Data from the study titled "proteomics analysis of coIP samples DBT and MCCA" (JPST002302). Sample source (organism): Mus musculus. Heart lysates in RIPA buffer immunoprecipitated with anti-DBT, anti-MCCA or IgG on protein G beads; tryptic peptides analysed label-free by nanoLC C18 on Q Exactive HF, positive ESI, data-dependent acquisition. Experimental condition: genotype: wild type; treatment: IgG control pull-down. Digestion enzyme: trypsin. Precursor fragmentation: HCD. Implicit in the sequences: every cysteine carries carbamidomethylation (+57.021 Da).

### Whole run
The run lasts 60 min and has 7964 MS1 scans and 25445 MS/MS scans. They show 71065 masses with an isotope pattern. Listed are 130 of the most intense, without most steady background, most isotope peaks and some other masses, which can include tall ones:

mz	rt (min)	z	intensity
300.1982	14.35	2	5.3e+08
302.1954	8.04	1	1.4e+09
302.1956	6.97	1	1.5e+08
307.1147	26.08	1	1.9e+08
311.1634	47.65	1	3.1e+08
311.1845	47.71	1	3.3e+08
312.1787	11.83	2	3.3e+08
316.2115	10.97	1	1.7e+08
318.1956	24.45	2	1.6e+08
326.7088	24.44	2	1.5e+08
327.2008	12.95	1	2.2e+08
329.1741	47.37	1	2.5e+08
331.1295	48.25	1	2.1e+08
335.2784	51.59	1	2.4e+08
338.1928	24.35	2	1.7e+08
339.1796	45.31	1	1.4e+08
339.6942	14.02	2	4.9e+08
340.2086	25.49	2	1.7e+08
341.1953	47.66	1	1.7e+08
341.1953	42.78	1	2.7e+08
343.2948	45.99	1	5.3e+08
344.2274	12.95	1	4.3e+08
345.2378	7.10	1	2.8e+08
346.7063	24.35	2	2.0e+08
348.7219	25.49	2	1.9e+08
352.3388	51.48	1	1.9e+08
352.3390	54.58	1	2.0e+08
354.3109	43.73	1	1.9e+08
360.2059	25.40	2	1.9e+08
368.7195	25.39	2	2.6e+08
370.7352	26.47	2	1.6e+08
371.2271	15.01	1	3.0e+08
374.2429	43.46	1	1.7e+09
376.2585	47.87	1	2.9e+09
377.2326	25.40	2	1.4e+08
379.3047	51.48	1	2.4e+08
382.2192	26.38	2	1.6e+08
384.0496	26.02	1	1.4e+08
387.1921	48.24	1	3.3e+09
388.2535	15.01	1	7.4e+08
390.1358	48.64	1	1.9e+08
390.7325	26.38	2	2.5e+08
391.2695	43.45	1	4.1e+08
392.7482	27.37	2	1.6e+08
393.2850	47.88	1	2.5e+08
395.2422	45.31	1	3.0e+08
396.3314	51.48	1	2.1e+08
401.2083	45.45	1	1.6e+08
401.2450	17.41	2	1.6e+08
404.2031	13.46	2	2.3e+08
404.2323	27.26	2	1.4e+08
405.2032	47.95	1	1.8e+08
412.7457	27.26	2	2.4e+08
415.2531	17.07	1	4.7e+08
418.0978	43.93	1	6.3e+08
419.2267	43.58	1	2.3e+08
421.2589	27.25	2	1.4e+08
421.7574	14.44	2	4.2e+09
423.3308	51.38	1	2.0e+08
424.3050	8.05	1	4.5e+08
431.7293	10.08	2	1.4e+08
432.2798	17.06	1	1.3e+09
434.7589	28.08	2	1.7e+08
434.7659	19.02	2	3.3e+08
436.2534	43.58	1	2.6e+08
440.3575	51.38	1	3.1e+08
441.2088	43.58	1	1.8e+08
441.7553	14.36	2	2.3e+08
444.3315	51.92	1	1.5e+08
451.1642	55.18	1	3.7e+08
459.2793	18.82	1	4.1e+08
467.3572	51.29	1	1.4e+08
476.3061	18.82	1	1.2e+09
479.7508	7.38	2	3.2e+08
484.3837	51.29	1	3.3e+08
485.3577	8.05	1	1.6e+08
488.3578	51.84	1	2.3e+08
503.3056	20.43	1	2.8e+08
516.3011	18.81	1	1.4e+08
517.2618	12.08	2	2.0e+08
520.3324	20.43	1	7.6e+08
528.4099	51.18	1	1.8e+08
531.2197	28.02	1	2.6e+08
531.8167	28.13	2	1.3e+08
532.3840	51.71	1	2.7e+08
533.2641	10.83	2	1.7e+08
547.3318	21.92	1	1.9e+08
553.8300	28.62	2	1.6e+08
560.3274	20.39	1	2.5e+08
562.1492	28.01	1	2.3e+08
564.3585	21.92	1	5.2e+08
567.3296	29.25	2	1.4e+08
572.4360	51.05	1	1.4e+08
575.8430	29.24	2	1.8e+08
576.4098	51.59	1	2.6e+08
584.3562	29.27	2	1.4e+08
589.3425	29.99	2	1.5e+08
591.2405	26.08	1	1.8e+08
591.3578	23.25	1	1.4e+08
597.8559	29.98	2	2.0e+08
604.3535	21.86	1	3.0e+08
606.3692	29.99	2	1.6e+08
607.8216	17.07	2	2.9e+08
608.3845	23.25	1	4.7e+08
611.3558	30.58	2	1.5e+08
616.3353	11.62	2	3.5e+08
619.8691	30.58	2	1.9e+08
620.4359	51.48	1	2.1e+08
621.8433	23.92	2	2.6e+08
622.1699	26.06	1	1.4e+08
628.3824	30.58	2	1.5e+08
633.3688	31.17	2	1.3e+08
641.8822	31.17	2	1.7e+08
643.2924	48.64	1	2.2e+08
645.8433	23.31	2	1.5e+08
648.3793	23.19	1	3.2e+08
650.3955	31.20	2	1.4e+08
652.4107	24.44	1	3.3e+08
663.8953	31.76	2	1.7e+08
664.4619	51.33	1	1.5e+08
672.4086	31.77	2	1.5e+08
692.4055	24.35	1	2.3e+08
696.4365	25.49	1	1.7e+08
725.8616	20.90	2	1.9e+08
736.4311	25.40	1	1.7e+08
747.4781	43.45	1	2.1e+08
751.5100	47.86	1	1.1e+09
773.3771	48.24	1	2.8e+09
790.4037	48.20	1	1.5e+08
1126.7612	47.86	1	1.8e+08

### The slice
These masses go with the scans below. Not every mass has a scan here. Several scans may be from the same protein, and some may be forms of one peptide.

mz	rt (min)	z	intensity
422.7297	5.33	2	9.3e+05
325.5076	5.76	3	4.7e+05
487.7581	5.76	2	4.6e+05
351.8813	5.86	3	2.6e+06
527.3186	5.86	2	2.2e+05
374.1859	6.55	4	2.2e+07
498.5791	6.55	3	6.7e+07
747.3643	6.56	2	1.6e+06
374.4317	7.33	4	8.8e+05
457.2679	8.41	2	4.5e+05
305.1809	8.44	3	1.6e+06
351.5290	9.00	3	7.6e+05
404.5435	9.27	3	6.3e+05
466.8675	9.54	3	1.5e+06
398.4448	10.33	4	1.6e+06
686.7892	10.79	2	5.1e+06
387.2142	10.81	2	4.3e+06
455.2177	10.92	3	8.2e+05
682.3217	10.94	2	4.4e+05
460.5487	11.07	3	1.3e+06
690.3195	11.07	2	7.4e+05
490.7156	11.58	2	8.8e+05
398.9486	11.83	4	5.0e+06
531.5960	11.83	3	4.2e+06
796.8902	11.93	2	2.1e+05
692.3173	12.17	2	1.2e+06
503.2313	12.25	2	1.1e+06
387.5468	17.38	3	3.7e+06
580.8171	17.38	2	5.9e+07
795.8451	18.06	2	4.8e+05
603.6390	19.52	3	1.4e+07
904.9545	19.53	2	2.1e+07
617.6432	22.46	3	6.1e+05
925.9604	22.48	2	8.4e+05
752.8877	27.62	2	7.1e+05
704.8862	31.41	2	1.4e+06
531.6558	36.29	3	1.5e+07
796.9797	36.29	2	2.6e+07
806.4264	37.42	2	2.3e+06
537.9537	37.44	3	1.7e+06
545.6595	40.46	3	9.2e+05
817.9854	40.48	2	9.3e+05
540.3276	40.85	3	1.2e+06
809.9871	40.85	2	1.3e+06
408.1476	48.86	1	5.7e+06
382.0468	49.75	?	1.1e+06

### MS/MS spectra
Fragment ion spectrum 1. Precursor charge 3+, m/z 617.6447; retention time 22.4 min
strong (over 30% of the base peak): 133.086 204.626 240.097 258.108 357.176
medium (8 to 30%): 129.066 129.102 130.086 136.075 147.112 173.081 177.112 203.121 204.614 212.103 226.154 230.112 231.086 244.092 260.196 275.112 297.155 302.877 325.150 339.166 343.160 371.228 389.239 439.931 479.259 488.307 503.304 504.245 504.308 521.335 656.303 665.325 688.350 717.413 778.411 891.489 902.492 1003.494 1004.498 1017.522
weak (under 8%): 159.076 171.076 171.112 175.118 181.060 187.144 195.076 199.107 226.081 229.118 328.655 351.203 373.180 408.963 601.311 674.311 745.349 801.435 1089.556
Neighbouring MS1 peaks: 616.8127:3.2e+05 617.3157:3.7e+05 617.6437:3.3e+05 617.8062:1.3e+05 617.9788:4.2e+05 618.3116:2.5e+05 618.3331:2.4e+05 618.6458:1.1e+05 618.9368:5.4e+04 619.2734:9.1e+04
Top candidate: [Acetyl]-SQVFSTAADGQTQVEIK (probable, 90%)
Source protein: Stress-70 protein, mitochondrial (Hspa9, P38647)
Assignments: 258.108 = b(2); 357.176 = b(3); 240.097 = b(2)-H2O; 717.413 = y(6); 147.112 = y(1); 129.102 = y(1)-H2O; 504.245 = b(4); 339.166 = b(3)-H2O; 260.196 = y(2); 371.228 = y(3)-H2O; 244.092 = int(ADG); 389.239 = y(3); 488.307 = y(4); 230.112 = a(2); 1017.522 = y(9); 902.492 = y(8); 130.086 = y(1)-NH3; 674.311 = b(6)-H2O; 745.349 = b(7)-H2O

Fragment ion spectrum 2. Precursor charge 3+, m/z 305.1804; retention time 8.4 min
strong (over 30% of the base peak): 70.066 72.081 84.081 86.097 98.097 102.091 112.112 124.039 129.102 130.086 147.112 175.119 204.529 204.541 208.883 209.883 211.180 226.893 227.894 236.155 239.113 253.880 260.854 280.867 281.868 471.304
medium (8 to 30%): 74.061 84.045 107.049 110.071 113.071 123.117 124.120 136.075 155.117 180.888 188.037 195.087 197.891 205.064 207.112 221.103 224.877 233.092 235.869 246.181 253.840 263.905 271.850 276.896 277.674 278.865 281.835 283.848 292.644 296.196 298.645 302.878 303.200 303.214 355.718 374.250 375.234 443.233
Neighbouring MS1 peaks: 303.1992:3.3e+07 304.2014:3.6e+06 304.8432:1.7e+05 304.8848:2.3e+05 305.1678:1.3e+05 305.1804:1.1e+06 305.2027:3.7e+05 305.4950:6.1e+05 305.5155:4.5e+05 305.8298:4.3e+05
Top candidate: [Delta:H(2)C(2)]-LVGM[Oxidation]PAKR (probable, 90%)
Source protein: Stress-70 protein, mitochondrial (Hspa9, P38647)
Assignments: 471.304 = y(4); 70.066 = Imm-P; 86.097 = Imm-L/I; 72.081 = Imm-V; 236.155 = y(4)^2; 211.180 = a(2); 84.081 = Imm-K-NH3; 112.112 = a(1); 175.119 = y(1); 296.196 = b(3); 374.250 = y(3); 283.848 = precursor-CH4SO^3; 303.214 = y(2); 443.233 = b(4)

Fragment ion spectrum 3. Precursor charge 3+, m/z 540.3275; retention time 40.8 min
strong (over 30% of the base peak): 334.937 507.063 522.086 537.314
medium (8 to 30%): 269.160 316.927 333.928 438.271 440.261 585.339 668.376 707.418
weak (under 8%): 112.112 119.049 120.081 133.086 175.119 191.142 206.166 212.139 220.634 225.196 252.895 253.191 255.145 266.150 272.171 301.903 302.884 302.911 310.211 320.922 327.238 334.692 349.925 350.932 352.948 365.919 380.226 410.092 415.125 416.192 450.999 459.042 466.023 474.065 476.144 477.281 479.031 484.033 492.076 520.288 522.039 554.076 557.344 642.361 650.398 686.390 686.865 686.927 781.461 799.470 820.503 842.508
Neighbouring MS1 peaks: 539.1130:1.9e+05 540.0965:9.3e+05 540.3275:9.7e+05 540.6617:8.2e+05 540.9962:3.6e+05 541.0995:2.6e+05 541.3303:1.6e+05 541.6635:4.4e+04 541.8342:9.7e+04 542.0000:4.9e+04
Top candidate: [Delta:H(2)C(2)]-LLGQFTLIGIPPAPR (probable, 90%)
Source protein: Stress-70 protein, mitochondrial (Hspa9, P38647)
Assignments: 537.314 = y(5); 668.376 = b(6)-H2O; 707.418 = y(7); 440.261 = y(4); 438.271 = b(4); 269.160 = y(5)^2; 585.339 = b(5); 253.191 = b(2); 781.461 = b(7)-H2O; 225.196 = a(2); 520.288 = y(5)-NH3; 255.145 = y(2)-NH3; 686.390 = b(6); 120.081 = Imm-F; 820.503 = y(8); 220.634 = y(4)^2; 557.344 = a(5); 650.398 = y(6); 175.119 = y(1); 799.470 = b(7); 272.171 = y(2); 310.211 = b(3); 266.150 = int(PPA); 112.112 = a(1)

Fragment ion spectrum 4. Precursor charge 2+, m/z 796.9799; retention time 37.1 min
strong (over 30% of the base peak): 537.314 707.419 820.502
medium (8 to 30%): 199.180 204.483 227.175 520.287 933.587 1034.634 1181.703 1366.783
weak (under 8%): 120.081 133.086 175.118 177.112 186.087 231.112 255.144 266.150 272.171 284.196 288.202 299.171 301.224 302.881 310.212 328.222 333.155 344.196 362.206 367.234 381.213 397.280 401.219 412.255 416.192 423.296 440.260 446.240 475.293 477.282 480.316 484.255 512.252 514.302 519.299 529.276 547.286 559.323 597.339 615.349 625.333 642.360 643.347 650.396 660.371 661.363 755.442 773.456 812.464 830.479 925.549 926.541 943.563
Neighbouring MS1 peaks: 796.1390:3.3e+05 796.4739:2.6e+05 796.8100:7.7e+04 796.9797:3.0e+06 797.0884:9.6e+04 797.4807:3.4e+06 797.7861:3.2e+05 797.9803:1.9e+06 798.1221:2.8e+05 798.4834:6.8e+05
Compared with scan 3, the neutral mass is about 26.02 Da lighter. The peaks in common include scan 3's y(1), y(2), y(4), y(5), y(6), y(7) and y(8). Shifted by that mass: that scan's b(2) to 227.175, b(3) to 284.196, b(4) to 412.255, b(5) to 559.323, b(6) to 660.371.
Top candidate: LLGQFTLIGIPPAPR (confident, 99%)
Source protein: Stress-70 protein, mitochondrial (Hspa9, P38647)
Assignments: 537.314 = y(5); 707.419 = y(7); 820.502 = y(8); 1034.634 = y(10); 1181.703 = y(11); 933.587 = y(9); 199.180 = a(2); 227.175 = b(2); 520.287 = y(5)-NH3; 1366.783 = y(13); 650.396 = y(6); 272.171 = y(2); 299.171 = int(LGQ); 186.087 = int(GQ); 440.260 = y(4); 642.360 = b(6)-H2O; 284.196 = b(3); 344.196 = int(FTL-H2O); 412.255 = b(4); 660.371 = b(6); 333.155 = int(GQF); 643.347 = b(6)-NH3; 755.442 = b(7)-H2O; 773.456 = b(7); 446.240 = int(LGQF); 266.150 = int(PPA); 120.081 = Imm-F; 310.212 = int(TLI-H2O); 175.118 = y(1); 475.293 = int(FTLI); 362.206 = int(FTL); 943.563 = b(9); 559.323 = b(5); 926.541 = b(9)-NH3; 328.222 = int(TLI); 255.144 = y(2)-NH3; 925.549 = b(9)-H2O; 397.280 = int(LIGI)

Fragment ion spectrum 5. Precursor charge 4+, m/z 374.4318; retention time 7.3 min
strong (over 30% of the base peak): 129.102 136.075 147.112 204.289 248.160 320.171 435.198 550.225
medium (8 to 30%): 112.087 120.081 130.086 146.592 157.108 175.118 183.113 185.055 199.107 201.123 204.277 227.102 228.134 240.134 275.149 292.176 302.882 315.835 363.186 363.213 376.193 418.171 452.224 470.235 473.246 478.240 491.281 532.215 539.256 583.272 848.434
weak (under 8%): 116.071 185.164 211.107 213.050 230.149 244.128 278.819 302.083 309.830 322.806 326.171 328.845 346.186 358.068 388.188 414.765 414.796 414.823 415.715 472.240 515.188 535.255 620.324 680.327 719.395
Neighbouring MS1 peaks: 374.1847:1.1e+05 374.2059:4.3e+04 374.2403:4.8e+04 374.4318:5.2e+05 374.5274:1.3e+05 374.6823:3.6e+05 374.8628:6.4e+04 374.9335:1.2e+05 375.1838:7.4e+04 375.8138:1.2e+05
Top candidate: RYDDPEVQ[Deamidated]KDTK (confident, 99%)
Source protein: Stress-70 protein, mitochondrial (Hspa9, P38647)
Assignments: 435.198 = b(3); 129.102 = y(1)-H2O; 248.160 = y(2); 320.171 = b(2); 550.225 = b(4); 147.112 = y(1); 136.075 = Imm-Y; 227.102 = int(PE); 292.176 = a(2); 130.086 = y(1)-NH3; 199.107 = int(PE-CO); 473.246 = y(8)^2; 363.186 = y(3); 532.215 = b(4)-H2O; 848.434 = y(7); 315.835 = y(8)^3; 418.171 = b(3)-NH3; 112.087 = Imm-R-NH3; 491.281 = y(4); 230.149 = y(2)-H2O; 620.324 = y(5); 244.128 = int(KD); 116.071 = y(2)-NH3^2; 719.395 = y(6); 415.715 = y(7)-H2O^2; 326.171 = int(PEV); 472.240 = int(VQ[Deamidated]KD)

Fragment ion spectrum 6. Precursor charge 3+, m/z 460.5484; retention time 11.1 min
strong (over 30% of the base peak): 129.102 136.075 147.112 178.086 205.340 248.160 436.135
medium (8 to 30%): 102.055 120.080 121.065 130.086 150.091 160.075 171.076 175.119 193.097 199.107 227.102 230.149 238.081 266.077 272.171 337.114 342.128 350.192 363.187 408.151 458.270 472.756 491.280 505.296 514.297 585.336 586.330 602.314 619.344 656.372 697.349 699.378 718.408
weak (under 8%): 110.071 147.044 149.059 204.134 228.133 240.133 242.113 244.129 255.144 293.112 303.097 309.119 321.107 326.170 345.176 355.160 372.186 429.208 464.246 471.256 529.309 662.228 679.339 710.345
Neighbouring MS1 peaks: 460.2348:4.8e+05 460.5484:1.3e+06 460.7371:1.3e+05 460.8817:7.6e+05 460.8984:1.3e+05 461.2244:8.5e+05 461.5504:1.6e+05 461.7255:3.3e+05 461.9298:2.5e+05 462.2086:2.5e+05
Relative to scan 5, the neutral mass is about 115.07 Da lighter. The peaks in common include that scan's y(1), y(2), y(3) and y(4).
Top candidate: [Acetyl]-YDDPEVQKDTK (probable, 85%)
Source protein: Stress-70 protein, mitochondrial (Hspa9, P38647)
Assignments: 178.086 = a(1); 129.102 = y(1)-H2O; 248.160 = y(2); 136.075 = Imm-Y; 436.135 = b(3); 147.112 = y(1); 472.756 = y(8)^2; 227.102 = int(PE); 130.086 = y(1)-NH3; 102.055 = Imm-E; 199.107 = int(PE-CO); 718.408 = y(6); 697.349 = int(PEVQKD); 230.149 = y(2)-H2O; 491.280 = y(4); 619.344 = y(5); 602.314 = y(5)-NH3; 363.187 = y(3); 342.128 = int(DPE); 293.112 = a(2); 303.097 = b(2)-H2O; 326.170 = int(PEV); 321.107 = b(2); 471.256 = int(VQKD); 244.129 = int(KD); 372.186 = int(QKD); 662.228 = b(5); 464.246 = y(8)-NH3^2; 228.133 = int(VQ); 345.176 = y(3)-H2O

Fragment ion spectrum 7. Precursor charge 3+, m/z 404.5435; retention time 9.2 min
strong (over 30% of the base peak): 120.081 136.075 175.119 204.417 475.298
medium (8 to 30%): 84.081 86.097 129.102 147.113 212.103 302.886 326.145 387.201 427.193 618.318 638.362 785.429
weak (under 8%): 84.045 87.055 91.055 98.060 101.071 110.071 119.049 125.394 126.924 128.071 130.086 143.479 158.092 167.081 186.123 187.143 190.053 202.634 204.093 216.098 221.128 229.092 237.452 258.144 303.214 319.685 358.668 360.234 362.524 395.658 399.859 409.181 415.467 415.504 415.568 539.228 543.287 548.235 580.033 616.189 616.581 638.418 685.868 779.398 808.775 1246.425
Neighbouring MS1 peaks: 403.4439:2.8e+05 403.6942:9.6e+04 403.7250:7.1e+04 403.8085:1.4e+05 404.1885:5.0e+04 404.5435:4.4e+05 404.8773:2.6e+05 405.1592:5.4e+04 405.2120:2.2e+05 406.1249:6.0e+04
Top candidate: PNNTFYATKR (confident, 99%)
Source protein: Stress-70 protein, mitochondrial (Hspa9, P38647)
Assignments: 136.075 = Imm-Y; 120.081 = Imm-F; 175.119 = y(1); 475.298 = y(4); 638.362 = y(5); 84.081 = Imm-K-NH3; 212.103 = b(2); 427.193 = b(4); 785.429 = y(6); 326.145 = b(3); 216.098 = int(NT); 229.092 = int(NN); 409.181 = b(4)-H2O; 303.214 = y(2); 202.634 = y(3)^2; 319.685 = y(5)^2; 158.092 = y(1)-NH3; 87.055 = Imm-N

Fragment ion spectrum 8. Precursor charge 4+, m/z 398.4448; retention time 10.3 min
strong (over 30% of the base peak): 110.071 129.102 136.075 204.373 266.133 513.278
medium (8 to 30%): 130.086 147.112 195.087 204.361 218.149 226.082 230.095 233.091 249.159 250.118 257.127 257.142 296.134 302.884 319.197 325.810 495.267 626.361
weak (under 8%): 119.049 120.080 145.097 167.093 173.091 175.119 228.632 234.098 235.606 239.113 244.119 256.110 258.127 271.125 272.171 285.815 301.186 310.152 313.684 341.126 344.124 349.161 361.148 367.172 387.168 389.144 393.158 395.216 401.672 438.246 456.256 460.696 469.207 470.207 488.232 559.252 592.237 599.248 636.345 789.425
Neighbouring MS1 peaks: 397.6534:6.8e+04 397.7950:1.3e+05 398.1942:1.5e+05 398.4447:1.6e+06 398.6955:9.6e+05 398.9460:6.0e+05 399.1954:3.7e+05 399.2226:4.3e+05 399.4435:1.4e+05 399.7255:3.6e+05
Top candidate: M[Oxidation]KE[Dehydrated]TAENYLGHTAK (possible, 55%); alternatively M[Oxidation]KET[Dehydrated]AENYLGHTAK (unlikely, 30%)
Source protein: Stress-70 protein, mitochondrial (Hspa9, P38647)
Assignments for the first candidate: 136.075 = Imm-Y; 513.278 = y(5); 129.102 = y(1)-H2O; 110.071 = Imm-H; 626.361 = y(6); 147.112 = y(1); 130.086 = y(1)-NH3; 195.087 = int(GH); 319.197 = y(3); 296.134 = int(GHT); 495.267 = y(5)-H2O; 257.142 = y(5)^2; 218.149 = y(2); 271.125 = b(5)-H2O^2; 456.256 = y(4); 470.207 = b(4)-H2O; 145.097 = int(TA-CO); 235.606 = b(4)-H2O^2; 789.425 = y(7); 367.172 = int(GHTA); 173.091 = int(TA); 387.168 = b(3); 239.113 = int(HT); 438.246 = y(4)-H2O; 559.252 = b(5); 401.672 = b(7)^2; 228.632 = y(4)^2; 258.127 = b(2)-H2O; 310.152 = int(HTA); 301.186 = y(3)-H2O; 395.216 = y(7)^2; 393.158 = b(7)-NH3^2; 167.093 = int(GH-CO); 313.684 = y(6)^2

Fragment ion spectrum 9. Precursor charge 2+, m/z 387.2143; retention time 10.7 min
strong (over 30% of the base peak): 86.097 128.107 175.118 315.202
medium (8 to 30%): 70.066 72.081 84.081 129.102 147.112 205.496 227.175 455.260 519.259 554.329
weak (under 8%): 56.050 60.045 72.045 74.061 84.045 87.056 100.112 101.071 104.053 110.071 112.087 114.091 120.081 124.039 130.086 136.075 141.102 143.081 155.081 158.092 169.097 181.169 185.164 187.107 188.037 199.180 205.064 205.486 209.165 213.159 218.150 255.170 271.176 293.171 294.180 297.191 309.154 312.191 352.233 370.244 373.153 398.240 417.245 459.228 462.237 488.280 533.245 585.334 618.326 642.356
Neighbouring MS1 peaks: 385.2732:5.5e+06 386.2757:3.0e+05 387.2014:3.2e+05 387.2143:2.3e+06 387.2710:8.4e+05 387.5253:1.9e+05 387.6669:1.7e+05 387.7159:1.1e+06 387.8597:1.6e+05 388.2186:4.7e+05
Top candidate: [Acetyl]-LVGM[Oxidation]PAK (probable, 90%)
Source protein: Stress-70 protein, mitochondrial (Hspa9, P38647)
Assignments: 128.107 = a(1); 315.202 = y(3); 86.097 = Imm-L/I; 227.175 = a(2); 70.066 = Imm-P; 519.259 = y(5); 84.081 = Imm-K-NH3; 455.260 = y(5)-CH4SO; 129.102 = y(1)-H2O; 554.329 = y(6)-CH4SO; 72.081 = Imm-V; 147.112 = y(1); 104.053 = Imm-M; 618.326 = y(6); 205.064 = int(GM[Oxidation]); 169.097 = int(PA); 130.086 = y(1)-NH3; 218.150 = y(2); 297.191 = y(3)-H2O; 141.102 = int(PA-CO); 312.191 = b(3); 459.228 = b(4); 373.153 = int(GM[Oxidation]PA); 462.237 = y(4); 255.170 = b(2); 294.180 = b(3)-H2O; 398.240 = y(4)-CH4SO

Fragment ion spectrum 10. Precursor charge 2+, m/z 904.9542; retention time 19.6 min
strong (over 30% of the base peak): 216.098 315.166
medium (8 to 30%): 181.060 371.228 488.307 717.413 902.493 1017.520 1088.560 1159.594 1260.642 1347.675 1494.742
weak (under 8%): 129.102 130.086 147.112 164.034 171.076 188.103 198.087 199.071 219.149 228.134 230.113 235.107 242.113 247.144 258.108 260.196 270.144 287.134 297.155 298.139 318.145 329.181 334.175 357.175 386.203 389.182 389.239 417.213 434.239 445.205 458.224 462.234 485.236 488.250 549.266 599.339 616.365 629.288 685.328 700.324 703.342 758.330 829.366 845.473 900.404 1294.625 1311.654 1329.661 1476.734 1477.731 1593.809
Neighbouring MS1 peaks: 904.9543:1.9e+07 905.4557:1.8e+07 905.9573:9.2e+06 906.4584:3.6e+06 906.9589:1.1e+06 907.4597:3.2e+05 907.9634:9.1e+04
Against scan 1, the neutral mass is about 42.02 Da lighter. The peaks in common include that scan's y(1), y(2), y(3), y(4), y(6), y(8) and y(9). Moved by the same mass: that scan's b(3) to 315.166, b(4) to 462.234.
Top candidate: SQVFSTAADGQTQVEIK (confident, 99%)
Source protein: Stress-70 protein, mitochondrial (Hspa9, P38647)
Assignments: 216.098 = b(2); 315.166 = b(3); 1088.560 = y(10); 1347.675 = y(13); 902.493 = y(8); 1159.594 = y(11); 1017.520 = y(9); 1494.742 = y(14); 1260.642 = y(12); 717.413 = y(6); 488.307 = y(4); 371.228 = y(3)-H2O; 260.196 = y(2); 389.239 = y(3); 616.365 = y(5); 147.112 = y(1); 199.071 = b(2)-NH3; 219.149 = int(VF-CO); 247.144 = int(VF); 462.234 = b(4); 1593.809 = y(15); 130.086 = y(1)-NH3; 434.239 = a(4); 298.139 = b(3)-NH3; 188.103 = a(2); 235.107 = int(FS); 334.175 = int(VFS); 1329.661 = y(13)-H2O; 129.102 = y(1)-H2O; 458.224 = int(TQVE); 297.155 = b(3)-H2O; 198.087 = b(2)-H2O; 357.175 = int(QVE); 230.113 = int(QT); 287.134 = int(GQT); 228.134 = int(QV); 1476.734 = y(14)-H2O; 1477.731 = y(14)-H2O isotope; 599.339 = y(5)-NH3; 549.266 = b(5); 703.342 = b(7)-H2O; 845.473 = y(7); 445.205 = b(4)-NH3; 258.108 = int(AAD); 329.181 = int(TQV)

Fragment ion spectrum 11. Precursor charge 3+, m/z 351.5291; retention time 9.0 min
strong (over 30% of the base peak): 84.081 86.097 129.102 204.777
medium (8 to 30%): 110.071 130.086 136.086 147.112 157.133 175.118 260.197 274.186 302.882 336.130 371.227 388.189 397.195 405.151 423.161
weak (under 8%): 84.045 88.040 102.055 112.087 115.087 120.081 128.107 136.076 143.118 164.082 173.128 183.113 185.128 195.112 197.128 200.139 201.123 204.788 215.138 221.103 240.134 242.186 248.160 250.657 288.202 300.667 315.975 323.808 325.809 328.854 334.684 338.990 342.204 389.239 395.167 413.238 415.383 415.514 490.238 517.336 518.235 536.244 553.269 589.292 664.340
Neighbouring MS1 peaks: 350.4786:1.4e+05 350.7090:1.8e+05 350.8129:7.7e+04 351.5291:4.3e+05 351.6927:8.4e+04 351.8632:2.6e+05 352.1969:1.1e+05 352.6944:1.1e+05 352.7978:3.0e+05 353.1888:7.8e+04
Top candidate: [Delta:H(2)C(2)]-HGDSLKEIK (probable, 90%)
Source protein: Keratin, type II cytoskeletal 2 epidermal (KRT2, P35908, Homo sapiens) (or a close relative), a common contaminant
Assignments: 86.097 = Imm-L/I; 84.081 = Imm-K-NH3; 129.102 = y(1)-H2O; 147.112 = y(1); 130.086 = y(1)-NH3; 336.130 = b(3); 405.151 = b(4)-H2O; 423.161 = b(4); 110.071 = Imm-H; 136.086 = a(1); 371.227 = y(3)-H2O; 260.197 = y(2); 397.195 = b(7)^2; 388.189 = b(7)-H2O^2; 164.082 = b(1); 389.239 = y(3); 84.045 = Imm-E-H2O; 395.167 = a(4); 518.235 = b(5)-H2O; 102.055 = Imm-E; 536.244 = b(5); 88.040 = Imm-D; 664.340 = b(6); 221.103 = b(2); 242.186 = y(2)-H2O; 517.336 = y(4); 201.123 = int(SL); 173.128 = int(SL-CO); 250.657 = y(4)-NH3^2; 183.113 = int(SL-H2O)

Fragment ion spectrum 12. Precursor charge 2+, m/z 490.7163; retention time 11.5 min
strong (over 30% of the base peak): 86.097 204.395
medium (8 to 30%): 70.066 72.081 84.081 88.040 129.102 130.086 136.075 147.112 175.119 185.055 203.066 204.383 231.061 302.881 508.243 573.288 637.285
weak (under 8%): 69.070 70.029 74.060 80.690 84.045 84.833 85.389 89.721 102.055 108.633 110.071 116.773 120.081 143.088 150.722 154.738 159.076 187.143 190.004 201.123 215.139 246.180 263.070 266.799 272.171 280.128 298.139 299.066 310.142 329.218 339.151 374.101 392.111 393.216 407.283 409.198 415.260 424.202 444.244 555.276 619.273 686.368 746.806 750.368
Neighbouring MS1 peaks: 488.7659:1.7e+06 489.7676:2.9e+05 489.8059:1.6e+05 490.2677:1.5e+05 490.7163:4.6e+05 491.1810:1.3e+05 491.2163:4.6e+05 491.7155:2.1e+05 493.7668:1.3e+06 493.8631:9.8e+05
Top candidate: DDIEN[Deamidated]M[Oxidation]VK (confident, 99%)
Source protein: Stress-70 protein, mitochondrial (Hspa9, P38647)
Assignments: 86.097 = Imm-L/I; 637.285 = y(5); 72.081 = Imm-V; 203.066 = a(2); 231.061 = b(2); 573.288 = y(5)-CH4SO; 147.112 = y(1); 129.102 = y(1)-H2O; 508.243 = y(4); 84.081 = Imm-K-NH3; 130.086 = y(1)-NH3; 88.040 = a(1); 374.101 = int(EN[Deamidated]M[Oxidation]-H2O); 686.368 = y(6)-CH4SO; 750.368 = y(6); 444.244 = y(4)-CH4SO; 263.070 = int(N[Deamidated]M[Oxidation]); 392.111 = int(EN[Deamidated]M[Oxidation]); 84.045 = Imm-E-H2O; 246.180 = y(2); 619.273 = y(5)-H2O; 393.216 = y(3); 102.055 = Imm-E; 329.218 = y(3)-CH4SO; 310.142 = y(5)-H2O^2

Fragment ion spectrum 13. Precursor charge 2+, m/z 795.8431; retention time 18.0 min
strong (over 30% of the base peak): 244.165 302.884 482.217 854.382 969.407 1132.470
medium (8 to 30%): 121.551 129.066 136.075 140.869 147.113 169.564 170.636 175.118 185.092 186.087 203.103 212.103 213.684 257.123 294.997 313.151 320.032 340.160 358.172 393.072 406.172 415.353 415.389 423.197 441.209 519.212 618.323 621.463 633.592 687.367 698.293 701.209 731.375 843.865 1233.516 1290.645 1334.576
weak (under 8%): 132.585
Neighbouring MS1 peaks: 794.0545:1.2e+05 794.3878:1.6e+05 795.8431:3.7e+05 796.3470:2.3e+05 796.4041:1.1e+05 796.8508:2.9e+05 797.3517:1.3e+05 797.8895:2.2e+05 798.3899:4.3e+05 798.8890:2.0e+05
Top candidate: AGQTTYN[Deamidated]GVTDCFR (confident, 99%)
Source protein: Electrogenic aspartate/glutamate antiporter SLC25A13, mitochondrial (Slc25a13, Q9QXX4)
Assignments: 969.407 = y(8); 854.382 = y(7); 1132.470 = y(9); 482.217 = y(3); 1233.516 = y(10); 136.075 = Imm-Y; 698.293 = y(5); 129.066 = b(2); 175.118 = y(1); 185.092 = int(TT-H2O); 1334.576 = y(11); 257.123 = b(3); 441.209 = b(5)-H2O; 358.172 = b(4); 340.160 = b(4)-H2O; 186.087 = int(GQ); 203.103 = int(TT)

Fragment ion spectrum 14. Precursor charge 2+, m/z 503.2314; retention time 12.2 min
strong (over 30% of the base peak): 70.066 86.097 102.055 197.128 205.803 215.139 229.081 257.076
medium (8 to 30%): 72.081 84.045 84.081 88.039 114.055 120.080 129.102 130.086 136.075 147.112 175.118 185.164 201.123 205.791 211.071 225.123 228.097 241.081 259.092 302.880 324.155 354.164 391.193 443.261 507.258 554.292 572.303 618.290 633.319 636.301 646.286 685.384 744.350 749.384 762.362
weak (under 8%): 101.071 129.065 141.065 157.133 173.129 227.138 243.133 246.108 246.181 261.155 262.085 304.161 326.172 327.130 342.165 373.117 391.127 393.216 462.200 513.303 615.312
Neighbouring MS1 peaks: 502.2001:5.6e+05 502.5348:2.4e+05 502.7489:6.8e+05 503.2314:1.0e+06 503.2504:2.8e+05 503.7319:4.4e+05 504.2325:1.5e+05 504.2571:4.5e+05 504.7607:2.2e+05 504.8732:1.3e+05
Compared with scan 12, the neutral mass is about 25.03 Da heavier. Recurring here: scan 12's y(1), y(2) and y(3).
Top candidate: [Delta:H(2)C(2)]-DDIENM[Oxidation]VK (probable, 85%)
Source protein: Stress-70 protein, mitochondrial (Hspa9, P38647)
Assignments: 257.076 = b(2); 86.097 = Imm-L/I; 229.081 = a(2); 102.055 = Imm-E; 636.301 = y(5); 572.303 = y(5)-CH4SO; 129.102 = y(1)-H2O; 84.081 = Imm-K-NH3; 685.384 = y(6)-CH4SO; 88.039 = Imm-D; 72.081 = Imm-V; 84.045 = Imm-E-H2O; 147.112 = y(1); 114.055 = a(1); 507.258 = y(4); 130.086 = y(1)-NH3; 749.384 = y(6); 443.261 = y(4)-CH4SO; 618.290 = y(5)-H2O; 373.117 = int(ENM[Oxidation]-H2O); 246.181 = y(2); 393.216 = y(3); 391.127 = int(ENM[Oxidation]); 342.165 = a(3)

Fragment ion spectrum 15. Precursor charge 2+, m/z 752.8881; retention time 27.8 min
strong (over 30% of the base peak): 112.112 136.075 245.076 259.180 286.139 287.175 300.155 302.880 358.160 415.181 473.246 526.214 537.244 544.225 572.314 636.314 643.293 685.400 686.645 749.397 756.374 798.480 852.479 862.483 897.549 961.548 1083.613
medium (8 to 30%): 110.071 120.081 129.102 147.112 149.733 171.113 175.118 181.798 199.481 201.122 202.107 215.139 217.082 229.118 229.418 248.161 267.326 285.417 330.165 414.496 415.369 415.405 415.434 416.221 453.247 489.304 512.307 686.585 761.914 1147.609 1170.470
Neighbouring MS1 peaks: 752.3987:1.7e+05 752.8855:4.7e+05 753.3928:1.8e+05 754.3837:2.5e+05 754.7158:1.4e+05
Top candidate: [Acetyl]-SDIGEVILVGGM[Oxidation]TR (probable, 85%)
Source protein: Stress-70 protein, mitochondrial (Hspa9, P38647)
Assignments: 544.225 = b(5); 537.244 = y(5); 798.480 = y(8)-CH4SO; 685.400 = y(7)-CH4SO; 245.076 = b(2); 862.483 = y(8); 636.314 = y(6); 749.397 = y(7); 473.246 = y(5)-CH4SO; 643.293 = b(6); 1083.613 = y(11)-CH4SO; 572.314 = y(6)-CH4SO; 897.549 = y(9)-CH4SO; 756.374 = b(7); 286.139 = int(DIG); 415.181 = b(4); 526.214 = b(5)-H2O; 300.155 = int(IGE); 961.548 = y(9); 358.160 = b(3); 175.118 = y(1); 217.082 = a(2); 1147.609 = y(11); 416.221 = y(4)-CH4SO; 330.165 = a(3)

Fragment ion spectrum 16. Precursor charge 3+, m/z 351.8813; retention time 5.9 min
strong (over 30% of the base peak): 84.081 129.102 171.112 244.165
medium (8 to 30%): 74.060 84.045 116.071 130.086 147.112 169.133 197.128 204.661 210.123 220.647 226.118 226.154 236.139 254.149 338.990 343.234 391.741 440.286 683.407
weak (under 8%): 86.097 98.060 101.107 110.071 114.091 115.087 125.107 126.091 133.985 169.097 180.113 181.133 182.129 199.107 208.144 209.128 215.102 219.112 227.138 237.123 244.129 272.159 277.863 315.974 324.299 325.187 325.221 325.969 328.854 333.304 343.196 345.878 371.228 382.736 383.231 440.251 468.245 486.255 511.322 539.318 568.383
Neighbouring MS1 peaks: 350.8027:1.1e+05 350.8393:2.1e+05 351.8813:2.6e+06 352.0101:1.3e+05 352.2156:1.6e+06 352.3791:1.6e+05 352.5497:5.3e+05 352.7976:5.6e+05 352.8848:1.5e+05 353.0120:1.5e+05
Top candidate: SLALQSLPPK (probable, 90%)
Source protein: FLYWCH-type zinc finger-containing protein 1 (Flywch1, Q8CI03)
Assignments: 244.165 = y(2); 129.102 = y(1)-H2O; 84.081 = Imm-K-NH3; 171.112 = y(3)^2; 147.112 = y(1); 226.154 = y(2)-H2O; 391.741 = y(7)^2; 74.060 = y(1)^2; 130.086 = y(1)-NH3; 254.149 = b(3)-H2O; 84.045 = Imm-Q-NH3; 86.097 = Imm-L/I; 272.159 = b(3); 382.736 = y(7)-H2O^2; 345.878 = precursor-H2O^3; 101.107 = Imm-K; 227.138 = y(2)-NH3; 383.231 = y(7)-NH3^2

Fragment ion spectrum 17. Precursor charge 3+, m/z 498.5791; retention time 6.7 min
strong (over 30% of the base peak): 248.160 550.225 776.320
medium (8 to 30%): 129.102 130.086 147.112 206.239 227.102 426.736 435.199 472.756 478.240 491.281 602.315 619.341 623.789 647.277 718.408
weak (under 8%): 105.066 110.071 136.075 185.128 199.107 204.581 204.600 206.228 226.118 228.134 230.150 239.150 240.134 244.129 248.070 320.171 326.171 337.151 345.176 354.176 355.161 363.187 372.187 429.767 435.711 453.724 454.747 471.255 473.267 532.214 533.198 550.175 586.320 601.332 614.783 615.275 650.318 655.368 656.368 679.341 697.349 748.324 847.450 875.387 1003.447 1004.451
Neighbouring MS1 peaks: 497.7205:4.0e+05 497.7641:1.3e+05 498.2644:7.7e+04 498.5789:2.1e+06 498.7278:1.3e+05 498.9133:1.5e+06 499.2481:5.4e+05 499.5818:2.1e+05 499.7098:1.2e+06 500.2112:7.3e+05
Relative to scan 5, the neutral mass is about 0.98 Da lighter. The peaks in common include scan 5's b(2), b(3), b(4), y(1), y(2), y(3) and y(4). Moved by the same mass, divided by the ion's charge: that scan's y(5) to 619.341, y(6) to 718.408, y(7) to 847.450, y(8)^2 to 472.756.
Top candidate: RYDDPEVQKDTK (confident, 99%)
Source protein: Stress-70 protein, mitochondrial (Hspa9, P38647)
Assignments: 550.225 = b(4); 248.160 = y(2); 776.320 = b(6); 129.102 = y(1)-H2O; 435.199 = b(3); 147.112 = y(1); 718.408 = y(6); 227.102 = int(PE); 130.086 = y(1)-NH3; 619.341 = y(5); 647.277 = b(5); 491.281 = y(4); 623.789 = b(10)^2; 602.315 = y(5)-NH3; 472.756 = y(8)^2; 875.387 = b(7); 230.150 = y(2)-H2O; 363.187 = y(3); 533.198 = b(4)-NH3; 199.107 = int(PE-CO); 601.332 = y(5)-H2O; 748.324 = a(6); 372.187 = int(QKD); 471.255 = int(VQKD); 697.349 = int(PEVQKD); 1004.451 = b(8) isotope; 136.075 = Imm-Y; 1003.447 = b(8); 847.450 = y(7); 228.134 = int(VQ); 532.214 = b(4)-H2O; 320.171 = b(2); 326.171 = int(PEV); 345.176 = y(3)-H2O; 244.129 = int(KD); 473.267 = y(4)-H2O; 614.783 = b(10)-H2O^2; 615.275 = b(10)-NH3^2

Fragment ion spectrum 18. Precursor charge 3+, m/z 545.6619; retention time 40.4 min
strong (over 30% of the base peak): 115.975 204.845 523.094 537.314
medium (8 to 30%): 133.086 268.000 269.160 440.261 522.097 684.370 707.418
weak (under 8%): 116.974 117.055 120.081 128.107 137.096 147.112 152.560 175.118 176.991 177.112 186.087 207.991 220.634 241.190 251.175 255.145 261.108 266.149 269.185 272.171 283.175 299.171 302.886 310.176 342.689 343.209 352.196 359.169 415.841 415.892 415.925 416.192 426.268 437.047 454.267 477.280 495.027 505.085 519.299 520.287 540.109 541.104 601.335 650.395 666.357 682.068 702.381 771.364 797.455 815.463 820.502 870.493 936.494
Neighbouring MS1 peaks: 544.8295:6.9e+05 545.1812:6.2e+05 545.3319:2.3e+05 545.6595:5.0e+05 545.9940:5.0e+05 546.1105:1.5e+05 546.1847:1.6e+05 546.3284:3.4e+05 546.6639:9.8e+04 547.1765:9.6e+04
Relative to scan 4, this peptide measures about 42.02 Da heavier. Recurring here: scan 4's y(1), y(2), y(4), y(5), y(6), y(7) and y(8). Shifted by that mass: that scan's b(4) to 454.267, b(5) to 601.335, b(6) to 702.381, b(7) to 815.463.
Top candidate: [Acetyl]-LLGQFTLIGIPPAPR (probable, 90%)
Source protein: Stress-70 protein, mitochondrial (Hspa9, P38647)
Assignments: 537.314 = y(5); 440.261 = y(4); 707.418 = y(7); 269.160 = y(5)^2; 684.370 = b(6)-H2O; 454.267 = b(4); 120.081 = Imm-F; 520.287 = y(5)-NH3; 251.175 = b(2)-H2O; 241.190 = a(2); 797.455 = b(7)-H2O; 601.335 = b(5); 820.502 = y(8); 255.145 = y(2)-NH3; 272.171 = y(2); 702.381 = b(6); 269.185 = b(2); 128.107 = a(1); 650.395 = y(6); 220.634 = y(4)^2; 266.149 = int(PPA); 815.463 = b(7); 343.209 = y(3); 175.118 = y(1); 299.171 = int(LGQ); 426.268 = a(4)

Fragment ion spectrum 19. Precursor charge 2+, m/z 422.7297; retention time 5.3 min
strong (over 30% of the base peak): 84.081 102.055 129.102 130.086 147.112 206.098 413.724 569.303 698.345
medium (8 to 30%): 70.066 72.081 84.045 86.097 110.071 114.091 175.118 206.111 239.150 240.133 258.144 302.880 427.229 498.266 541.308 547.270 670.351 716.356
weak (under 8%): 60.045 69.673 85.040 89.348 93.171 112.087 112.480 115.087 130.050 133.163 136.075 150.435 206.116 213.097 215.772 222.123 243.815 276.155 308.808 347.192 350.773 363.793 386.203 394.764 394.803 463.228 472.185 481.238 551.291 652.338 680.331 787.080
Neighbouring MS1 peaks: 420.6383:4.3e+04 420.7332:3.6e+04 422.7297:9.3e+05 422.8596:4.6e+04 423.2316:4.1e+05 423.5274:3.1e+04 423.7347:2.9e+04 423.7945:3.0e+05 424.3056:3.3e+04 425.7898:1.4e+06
Top candidate: [Acetyl]-VREAAEK (probable, 85%)
Source protein: Stress-70 protein, mitochondrial (Hspa9, P38647)
Assignments: 84.081 = Imm-K-NH3; 129.102 = y(1)-H2O; 130.086 = y(1)-NH3; 147.112 = y(1); 569.303 = b(5); 698.345 = b(6); 413.724 = precursor-H2O^2; 102.055 = Imm-E; 670.351 = a(6); 541.308 = a(5); 258.144 = y(2)-H2O; 84.045 = Imm-E-H2O; 114.091 = a(1); 498.266 = b(4); 72.081 = Imm-V; 427.229 = b(3); 547.270 = y(5); 551.291 = b(5)-H2O; 481.238 = b(4)-NH3; 276.155 = y(2); 347.192 = y(3); 680.331 = b(6)-H2O; 112.087 = Imm-R-NH3

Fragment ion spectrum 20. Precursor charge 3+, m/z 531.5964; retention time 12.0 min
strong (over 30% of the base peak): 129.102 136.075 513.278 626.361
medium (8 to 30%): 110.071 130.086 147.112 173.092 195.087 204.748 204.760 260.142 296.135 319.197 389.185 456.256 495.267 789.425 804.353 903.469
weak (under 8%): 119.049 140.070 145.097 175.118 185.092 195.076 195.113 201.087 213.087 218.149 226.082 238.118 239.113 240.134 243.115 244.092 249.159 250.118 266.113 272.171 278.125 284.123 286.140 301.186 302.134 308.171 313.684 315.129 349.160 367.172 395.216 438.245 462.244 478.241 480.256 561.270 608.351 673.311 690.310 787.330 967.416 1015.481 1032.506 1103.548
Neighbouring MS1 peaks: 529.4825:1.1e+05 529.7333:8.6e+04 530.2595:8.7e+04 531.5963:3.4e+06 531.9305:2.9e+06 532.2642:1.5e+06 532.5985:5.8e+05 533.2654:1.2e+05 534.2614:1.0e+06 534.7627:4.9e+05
Top candidate: MKETAENYLGHTAK (confident, 99%)
Source protein: Stress-70 protein, mitochondrial (Hspa9, P38647)
Assignments: 129.102 = y(1)-H2O; 136.075 = Imm-Y; 513.278 = y(5); 626.361 = y(6); 319.197 = y(3); 789.425 = y(7); 110.071 = Imm-H; 147.112 = y(1); 804.353 = b(7); 195.087 = int(GH); 296.135 = int(GHT); 495.267 = y(5)-H2O; 903.469 = y(8); 260.142 = b(2); 456.256 = y(4); 389.185 = b(3); 173.092 = int(TA); 130.086 = y(1)-NH3; 608.351 = y(6)-H2O; 145.097 = int(TA-CO); 367.172 = int(GHTA); 201.087 = int(AE); 284.123 = int(ETA-H2O); 278.125 = int(GHT-H2O); 218.149 = y(2); 308.171 = int(LGH); 561.270 = b(5); 1032.506 = y(9); 239.113 = int(HT); 787.330 = b(7)-NH3; 690.310 = b(6); 438.245 = y(4)-H2O; 313.684 = y(6)^2; 1015.481 = y(9)-NH3; 226.082 = int(EN-H2O); 967.416 = b(8); 302.134 = int(ETA); 243.115 = b(2)-NH3; 244.092 = int(EN); 395.216 = y(7)^2; 315.129 = int(AEN); 1103.548 = y(10); 301.186 = y(3)-H2O

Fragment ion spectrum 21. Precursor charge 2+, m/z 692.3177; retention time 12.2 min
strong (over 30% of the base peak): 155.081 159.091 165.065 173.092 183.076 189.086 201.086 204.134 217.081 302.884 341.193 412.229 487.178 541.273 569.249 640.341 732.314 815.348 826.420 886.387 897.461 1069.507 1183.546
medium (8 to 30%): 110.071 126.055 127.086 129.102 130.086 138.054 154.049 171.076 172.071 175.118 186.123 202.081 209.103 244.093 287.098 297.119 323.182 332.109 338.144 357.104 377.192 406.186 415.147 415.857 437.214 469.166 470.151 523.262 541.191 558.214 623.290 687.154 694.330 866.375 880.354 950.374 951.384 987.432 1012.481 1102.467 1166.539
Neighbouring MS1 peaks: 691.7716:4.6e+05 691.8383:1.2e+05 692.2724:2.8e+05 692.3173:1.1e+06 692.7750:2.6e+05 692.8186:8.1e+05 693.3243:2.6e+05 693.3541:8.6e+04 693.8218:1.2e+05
Top candidate: [Acetyl]-ASNGDAWVEAHGK (likely, 75%)
Source protein: Stress-70 protein, mitochondrial (Hspa9, P38647), if the peptide is right
Assignments: 183.076 = b(2)-H2O; 640.341 = y(6); 826.420 = y(7); 341.193 = y(3); 541.273 = y(5); 412.229 = y(4); 897.461 = y(8); 173.092 = a(2); 201.086 = b(2); 204.134 = y(2); 1069.507 = y(10); 1183.546 = y(11); 487.178 = b(5); 159.091 = Imm-W; 287.098 = int(NGD); 1012.481 = y(9); 558.214 = b(6); 110.071 = Imm-H; 297.119 = b(3)-H2O; 172.071 = int(NG); 129.102 = y(1)-H2O; 470.151 = b(5)-NH3; 541.191 = b(6)-NH3; 523.262 = y(5)-H2O; 209.103 = int(AH); 469.166 = b(5)-H2O; 437.214 = int(VEAH); 202.081 = int(SN); 338.144 = int(EAH); 244.093 = int(GDA); 130.086 = y(1)-NH3; 323.182 = y(3)-H2O; 186.123 = y(2)-H2O

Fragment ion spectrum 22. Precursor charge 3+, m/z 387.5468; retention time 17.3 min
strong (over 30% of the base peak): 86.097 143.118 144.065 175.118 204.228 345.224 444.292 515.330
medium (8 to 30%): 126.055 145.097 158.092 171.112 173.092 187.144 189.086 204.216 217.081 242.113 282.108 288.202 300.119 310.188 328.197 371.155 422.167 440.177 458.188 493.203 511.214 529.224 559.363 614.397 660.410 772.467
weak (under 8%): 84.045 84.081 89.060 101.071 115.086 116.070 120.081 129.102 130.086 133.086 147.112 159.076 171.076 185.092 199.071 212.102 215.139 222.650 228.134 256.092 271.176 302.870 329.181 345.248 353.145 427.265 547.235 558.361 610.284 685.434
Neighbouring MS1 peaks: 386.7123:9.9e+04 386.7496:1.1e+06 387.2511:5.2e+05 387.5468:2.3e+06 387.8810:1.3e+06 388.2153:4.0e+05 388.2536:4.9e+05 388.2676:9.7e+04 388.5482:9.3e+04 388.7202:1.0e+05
Top candidate: DTTASAVAVGLR (confident, 99%)
Source protein: Trifunctional enzyme subunit alpha, mitochondrial (Hadha, Q8BMS1)
Assignments: 345.224 = y(3); 515.330 = y(5); 444.292 = y(4); 175.118 = y(1); 86.097 = Imm-L/I; 143.118 = int(AV-CO); 189.086 = a(2); 171.112 = int(AV); 158.092 = y(1)-NH3; 328.197 = y(3)-NH3; 300.119 = b(3)-H2O; 173.092 = int(TA); 145.097 = int(TA-CO); 529.224 = b(6)-H2O; 614.397 = y(6); 288.202 = y(2); 217.081 = b(2); 772.467 = y(8); 371.155 = b(4)-H2O; 458.188 = b(5)-H2O; 685.434 = y(7); 271.176 = y(2)-NH3; 159.076 = int(AS); 199.071 = b(2)-H2O; 547.235 = b(6); 228.134 = int(AVG); 427.265 = y(4)-NH3; 329.181 = int(ASAV); 222.650 = y(4)^2

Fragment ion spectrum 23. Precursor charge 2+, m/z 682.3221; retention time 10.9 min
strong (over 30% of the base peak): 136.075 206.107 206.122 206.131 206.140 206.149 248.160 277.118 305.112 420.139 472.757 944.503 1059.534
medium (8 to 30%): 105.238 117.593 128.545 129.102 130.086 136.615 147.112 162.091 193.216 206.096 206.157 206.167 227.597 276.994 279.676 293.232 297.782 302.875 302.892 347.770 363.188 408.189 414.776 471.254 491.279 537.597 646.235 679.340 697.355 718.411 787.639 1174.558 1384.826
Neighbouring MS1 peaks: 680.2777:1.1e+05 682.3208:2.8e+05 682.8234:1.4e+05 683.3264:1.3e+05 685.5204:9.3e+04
Relative to scan 6, this peptide measures about 15.99 Da lighter. The peaks in common include scan 6's y(1), y(2), y(3), y(4), y(6) and y(8)^2. Moved by the same mass: that scan's b(2) to 305.112, b(3) to 420.139, b(5) to 646.235.
Top candidate: [Delta:H(2)C(2)]-YDDPEVQKDTK (probable, 90%)
Source protein: Stress-70 protein, mitochondrial (Hspa9, P38647)
Assignments: 420.139 = b(3); 944.503 = y(8); 277.118 = a(2); 136.075 = Imm-Y; 248.160 = y(2); 305.112 = b(2); 1059.534 = y(9); 472.757 = y(8)^2; 162.091 = a(1); 129.102 = y(1)-H2O; 147.112 = y(1); 697.355 = int(PEVQKD); 718.411 = y(6); 646.235 = b(5); 491.279 = y(4); 363.188 = y(3); 1174.558 = y(10); 130.086 = y(1)-NH3; 471.254 = int(VQKD)

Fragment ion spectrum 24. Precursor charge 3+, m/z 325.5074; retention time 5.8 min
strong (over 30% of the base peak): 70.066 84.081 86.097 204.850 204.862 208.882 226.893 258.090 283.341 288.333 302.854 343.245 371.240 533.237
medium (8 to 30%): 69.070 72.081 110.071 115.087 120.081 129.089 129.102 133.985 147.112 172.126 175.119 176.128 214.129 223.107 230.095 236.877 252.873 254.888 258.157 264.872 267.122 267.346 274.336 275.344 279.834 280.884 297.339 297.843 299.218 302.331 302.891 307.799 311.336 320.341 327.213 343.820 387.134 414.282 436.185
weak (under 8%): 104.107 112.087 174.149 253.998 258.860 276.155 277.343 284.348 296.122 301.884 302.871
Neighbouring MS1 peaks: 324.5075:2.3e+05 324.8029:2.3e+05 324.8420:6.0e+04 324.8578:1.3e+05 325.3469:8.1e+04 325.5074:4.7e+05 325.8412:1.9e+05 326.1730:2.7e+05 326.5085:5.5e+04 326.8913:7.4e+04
Top candidate: RTIAPCQ[Deamidated]K (confident, 99%)
Source protein: Stress-70 protein, mitochondrial (Hspa9, P38647)
Assignments: 371.240 = b(3); 70.066 = Imm-P; 343.245 = a(3); 86.097 = Imm-L/I; 533.237 = y(4); 84.081 = Imm-K-NH3; 258.157 = b(2); 436.185 = y(3); 129.102 = y(1)-H2O; 267.122 = y(4)^2; 147.112 = y(1); 387.134 = int(PCQ[Deamidated]); 276.155 = y(2); 112.087 = Imm-R-NH3

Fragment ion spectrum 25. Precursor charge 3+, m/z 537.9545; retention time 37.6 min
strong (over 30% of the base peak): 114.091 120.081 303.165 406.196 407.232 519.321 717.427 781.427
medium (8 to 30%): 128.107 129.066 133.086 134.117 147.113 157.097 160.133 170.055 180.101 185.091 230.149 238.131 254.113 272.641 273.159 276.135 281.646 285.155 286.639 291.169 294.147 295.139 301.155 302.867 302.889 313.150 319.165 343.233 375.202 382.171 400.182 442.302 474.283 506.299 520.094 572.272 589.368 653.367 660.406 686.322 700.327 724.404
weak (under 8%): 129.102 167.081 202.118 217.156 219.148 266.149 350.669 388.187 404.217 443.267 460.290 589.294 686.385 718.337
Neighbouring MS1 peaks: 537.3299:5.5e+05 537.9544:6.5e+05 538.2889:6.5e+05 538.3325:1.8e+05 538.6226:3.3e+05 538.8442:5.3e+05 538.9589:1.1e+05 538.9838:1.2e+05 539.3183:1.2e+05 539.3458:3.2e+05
Top candidate: [Acetyl]-LYSPSQIGAFVLM[Oxidation]K (probable, 85%)
Source protein: Stress-70 protein, mitochondrial (Hspa9, P38647)
Assignments: 781.427 = y(7); 717.427 = y(7)-CH4SO; 120.081 = Imm-F; 407.232 = y(3); 406.196 = b(3); 294.147 = y(2); 313.150 = int(PSQ); 291.169 = a(2); 319.165 = b(2); 128.107 = a(1); 276.135 = y(2)-H2O; 653.367 = y(5); 295.139 = int(PSQ-H2O); 301.155 = b(2)-H2O; 589.368 = y(5)-CH4SO; 343.233 = y(3)-CH4SO; 506.299 = y(4); 724.404 = y(6); 400.182 = int(SPSQ); 375.202 = int(GAFV); 147.113 = y(1); 572.272 = b(5)-H2O; 442.302 = y(4)-CH4SO; 230.149 = y(2)-CH4SO; 660.406 = y(6)-CH4SO; 700.327 = b(6)-H2O; 129.102 = y(1)-H2O; 388.187 = b(3)-H2O; 718.337 = b(6)

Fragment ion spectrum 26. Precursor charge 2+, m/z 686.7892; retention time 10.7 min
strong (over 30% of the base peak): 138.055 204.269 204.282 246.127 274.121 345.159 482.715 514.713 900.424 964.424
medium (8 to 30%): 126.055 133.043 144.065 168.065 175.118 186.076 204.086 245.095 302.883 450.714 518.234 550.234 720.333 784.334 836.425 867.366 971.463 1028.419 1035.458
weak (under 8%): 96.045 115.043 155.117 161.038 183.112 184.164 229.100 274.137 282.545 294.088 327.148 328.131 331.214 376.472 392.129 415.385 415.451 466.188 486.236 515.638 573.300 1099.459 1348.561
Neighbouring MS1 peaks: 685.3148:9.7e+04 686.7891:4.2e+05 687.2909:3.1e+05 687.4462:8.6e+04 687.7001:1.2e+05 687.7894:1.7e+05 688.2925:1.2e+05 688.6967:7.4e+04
Top candidate: CLAPM[Oxidation]M[Dioxidation]SEVMR (likely, 75%); alternatively CLAPM[Oxidation]MSEVM[Dioxidation]R (unlikely, 10%)
Source protein: Trifunctional enzyme subunit alpha, mitochondrial (Hadha, Q8BMS1)
Assignments for the first candidate: 246.127 = a(2); 482.715 = y(8)-CH4SO^2; 964.424 = y(8)-CH4SO; 514.713 = y(8)^2; 274.121 = b(2); 345.159 = b(3); 1028.419 = y(8); 1035.458 = y(9)-CH4SO; 518.234 = y(9)-CH4SO^2; 550.234 = y(9)^2; 867.366 = y(7)-CH4SO; 175.118 = y(1); 784.334 = y(6); 133.043 = a(1); 1099.459 = y(9); 466.188 = y(7)^2; 327.148 = b(3)-H2O

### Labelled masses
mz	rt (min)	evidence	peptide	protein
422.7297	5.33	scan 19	[Acetyl]-VREAAEK	Hspa9
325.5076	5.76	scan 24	RTIAPCQ[Deamidated]K	Hspa9
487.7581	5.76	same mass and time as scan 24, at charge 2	RTIAPCQ[Deamidated]K	Hspa9
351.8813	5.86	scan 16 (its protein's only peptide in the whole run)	SLALQSLPPK	Flywch1 (rests on one peptide)
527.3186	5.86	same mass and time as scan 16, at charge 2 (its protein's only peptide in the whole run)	SLALQSLPPK	Flywch1 (rests on one peptide)
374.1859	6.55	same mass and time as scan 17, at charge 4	RYDDPEVQKDTK	Hspa9
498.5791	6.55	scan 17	RYDDPEVQKDTK	Hspa9
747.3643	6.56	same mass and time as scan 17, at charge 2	RYDDPEVQKDTK	Hspa9
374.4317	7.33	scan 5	RYDDPEVQ[Deamidated]KDTK	Hspa9
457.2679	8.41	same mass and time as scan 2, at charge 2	[Delta:H(2)C(2)]-LVGM[Oxidation]PAKR	Hspa9
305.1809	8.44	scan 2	[Delta:H(2)C(2)]-LVGM[Oxidation]PAKR	Hspa9
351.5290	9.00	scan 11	[Delta:H(2)C(2)]-HGDSLKEIK	KRT2 of Homo sapiens (or a close relative), a contaminant
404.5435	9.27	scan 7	PNNTFYATKR	Hspa9
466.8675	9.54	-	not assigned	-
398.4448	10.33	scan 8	M[Oxidation]KE[Dehydrated]TAENYLGHTAK (site uncertain)	Hspa9
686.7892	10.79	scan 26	CLAPM[Oxidation]M[Dioxidation]SEVMR (site uncertain)	Hadha
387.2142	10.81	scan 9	[Acetyl]-LVGM[Oxidation]PAK	Hspa9
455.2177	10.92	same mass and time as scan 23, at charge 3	[Delta:H(2)C(2)]-YDDPEVQKDTK	Hspa9
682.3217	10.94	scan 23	[Delta:H(2)C(2)]-YDDPEVQKDTK	Hspa9
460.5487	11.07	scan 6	[Acetyl]-YDDPEVQKDTK	Hspa9
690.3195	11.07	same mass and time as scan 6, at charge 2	[Acetyl]-YDDPEVQKDTK	Hspa9
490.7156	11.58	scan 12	DDIEN[Deamidated]M[Oxidation]VK	Hspa9
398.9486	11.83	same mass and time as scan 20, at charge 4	MKETAENYLGHTAK	Hspa9
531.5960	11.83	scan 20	MKETAENYLGHTAK	Hspa9
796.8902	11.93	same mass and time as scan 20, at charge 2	MKETAENYLGHTAK	Hspa9
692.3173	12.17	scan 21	[Acetyl]-ASNGDAWVEAHGK (uncertain)	Hspa9, if the peptide is right
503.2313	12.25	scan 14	[Delta:H(2)C(2)]-DDIENM[Oxidation]VK	Hspa9
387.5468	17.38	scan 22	DTTASAVAVGLR	Hadha
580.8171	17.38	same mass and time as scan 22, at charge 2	DTTASAVAVGLR	Hadha
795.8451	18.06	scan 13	AGQTTYN[Deamidated]GVTDCFR	Slc25a13
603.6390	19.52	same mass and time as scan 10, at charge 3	SQVFSTAADGQTQVEIK	Hspa9
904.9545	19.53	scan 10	SQVFSTAADGQTQVEIK	Hspa9
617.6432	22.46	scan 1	[Acetyl]-SQVFSTAADGQTQVEIK	Hspa9
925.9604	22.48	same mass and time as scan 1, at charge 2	[Acetyl]-SQVFSTAADGQTQVEIK	Hspa9
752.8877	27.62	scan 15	[Acetyl]-SDIGEVILVGGM[Oxidation]TR	Hspa9
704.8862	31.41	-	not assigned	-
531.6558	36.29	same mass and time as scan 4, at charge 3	LLGQFTLIGIPPAPR	Hspa9
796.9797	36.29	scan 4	LLGQFTLIGIPPAPR	Hspa9
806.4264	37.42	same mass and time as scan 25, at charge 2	[Acetyl]-LYSPSQIGAFVLM[Oxidation]K	Hspa9
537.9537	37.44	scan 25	[Acetyl]-LYSPSQIGAFVLM[Oxidation]K	Hspa9
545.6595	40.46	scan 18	[Acetyl]-LLGQFTLIGIPPAPR	Hspa9
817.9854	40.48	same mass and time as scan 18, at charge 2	[Acetyl]-LLGQFTLIGIPPAPR	Hspa9
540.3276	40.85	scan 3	[Delta:H(2)C(2)]-LLGQFTLIGIPPAPR	Hspa9
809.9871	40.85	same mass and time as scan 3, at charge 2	[Delta:H(2)C(2)]-LLGQFTLIGIPPAPR	Hspa9
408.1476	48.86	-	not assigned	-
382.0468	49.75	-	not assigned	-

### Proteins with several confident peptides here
- Scans 1, 2, 3, 4, 5, 6, 7, 8, 9, 10, 12, 14, 15, 17, 18, 19, 20, 23, 24 and 25: 13 peptides of Stress-70 protein, mitochondrial (Hspa9, P38647). These scans cover residues 100-107, 113-122, 127-138, 160-187, 308-314, 361-368, 378-391, 469-485, 499-513 and 556-563 of its 679 residues. Scan 21 may belong here too.
- Scans 22 and 26: 2 peptides of Trifunctional enzyme subunit alpha, mitochondrial (Hadha, Q8BMS1). These scans cover residues 520-531 and 550-560 of its 763 residues.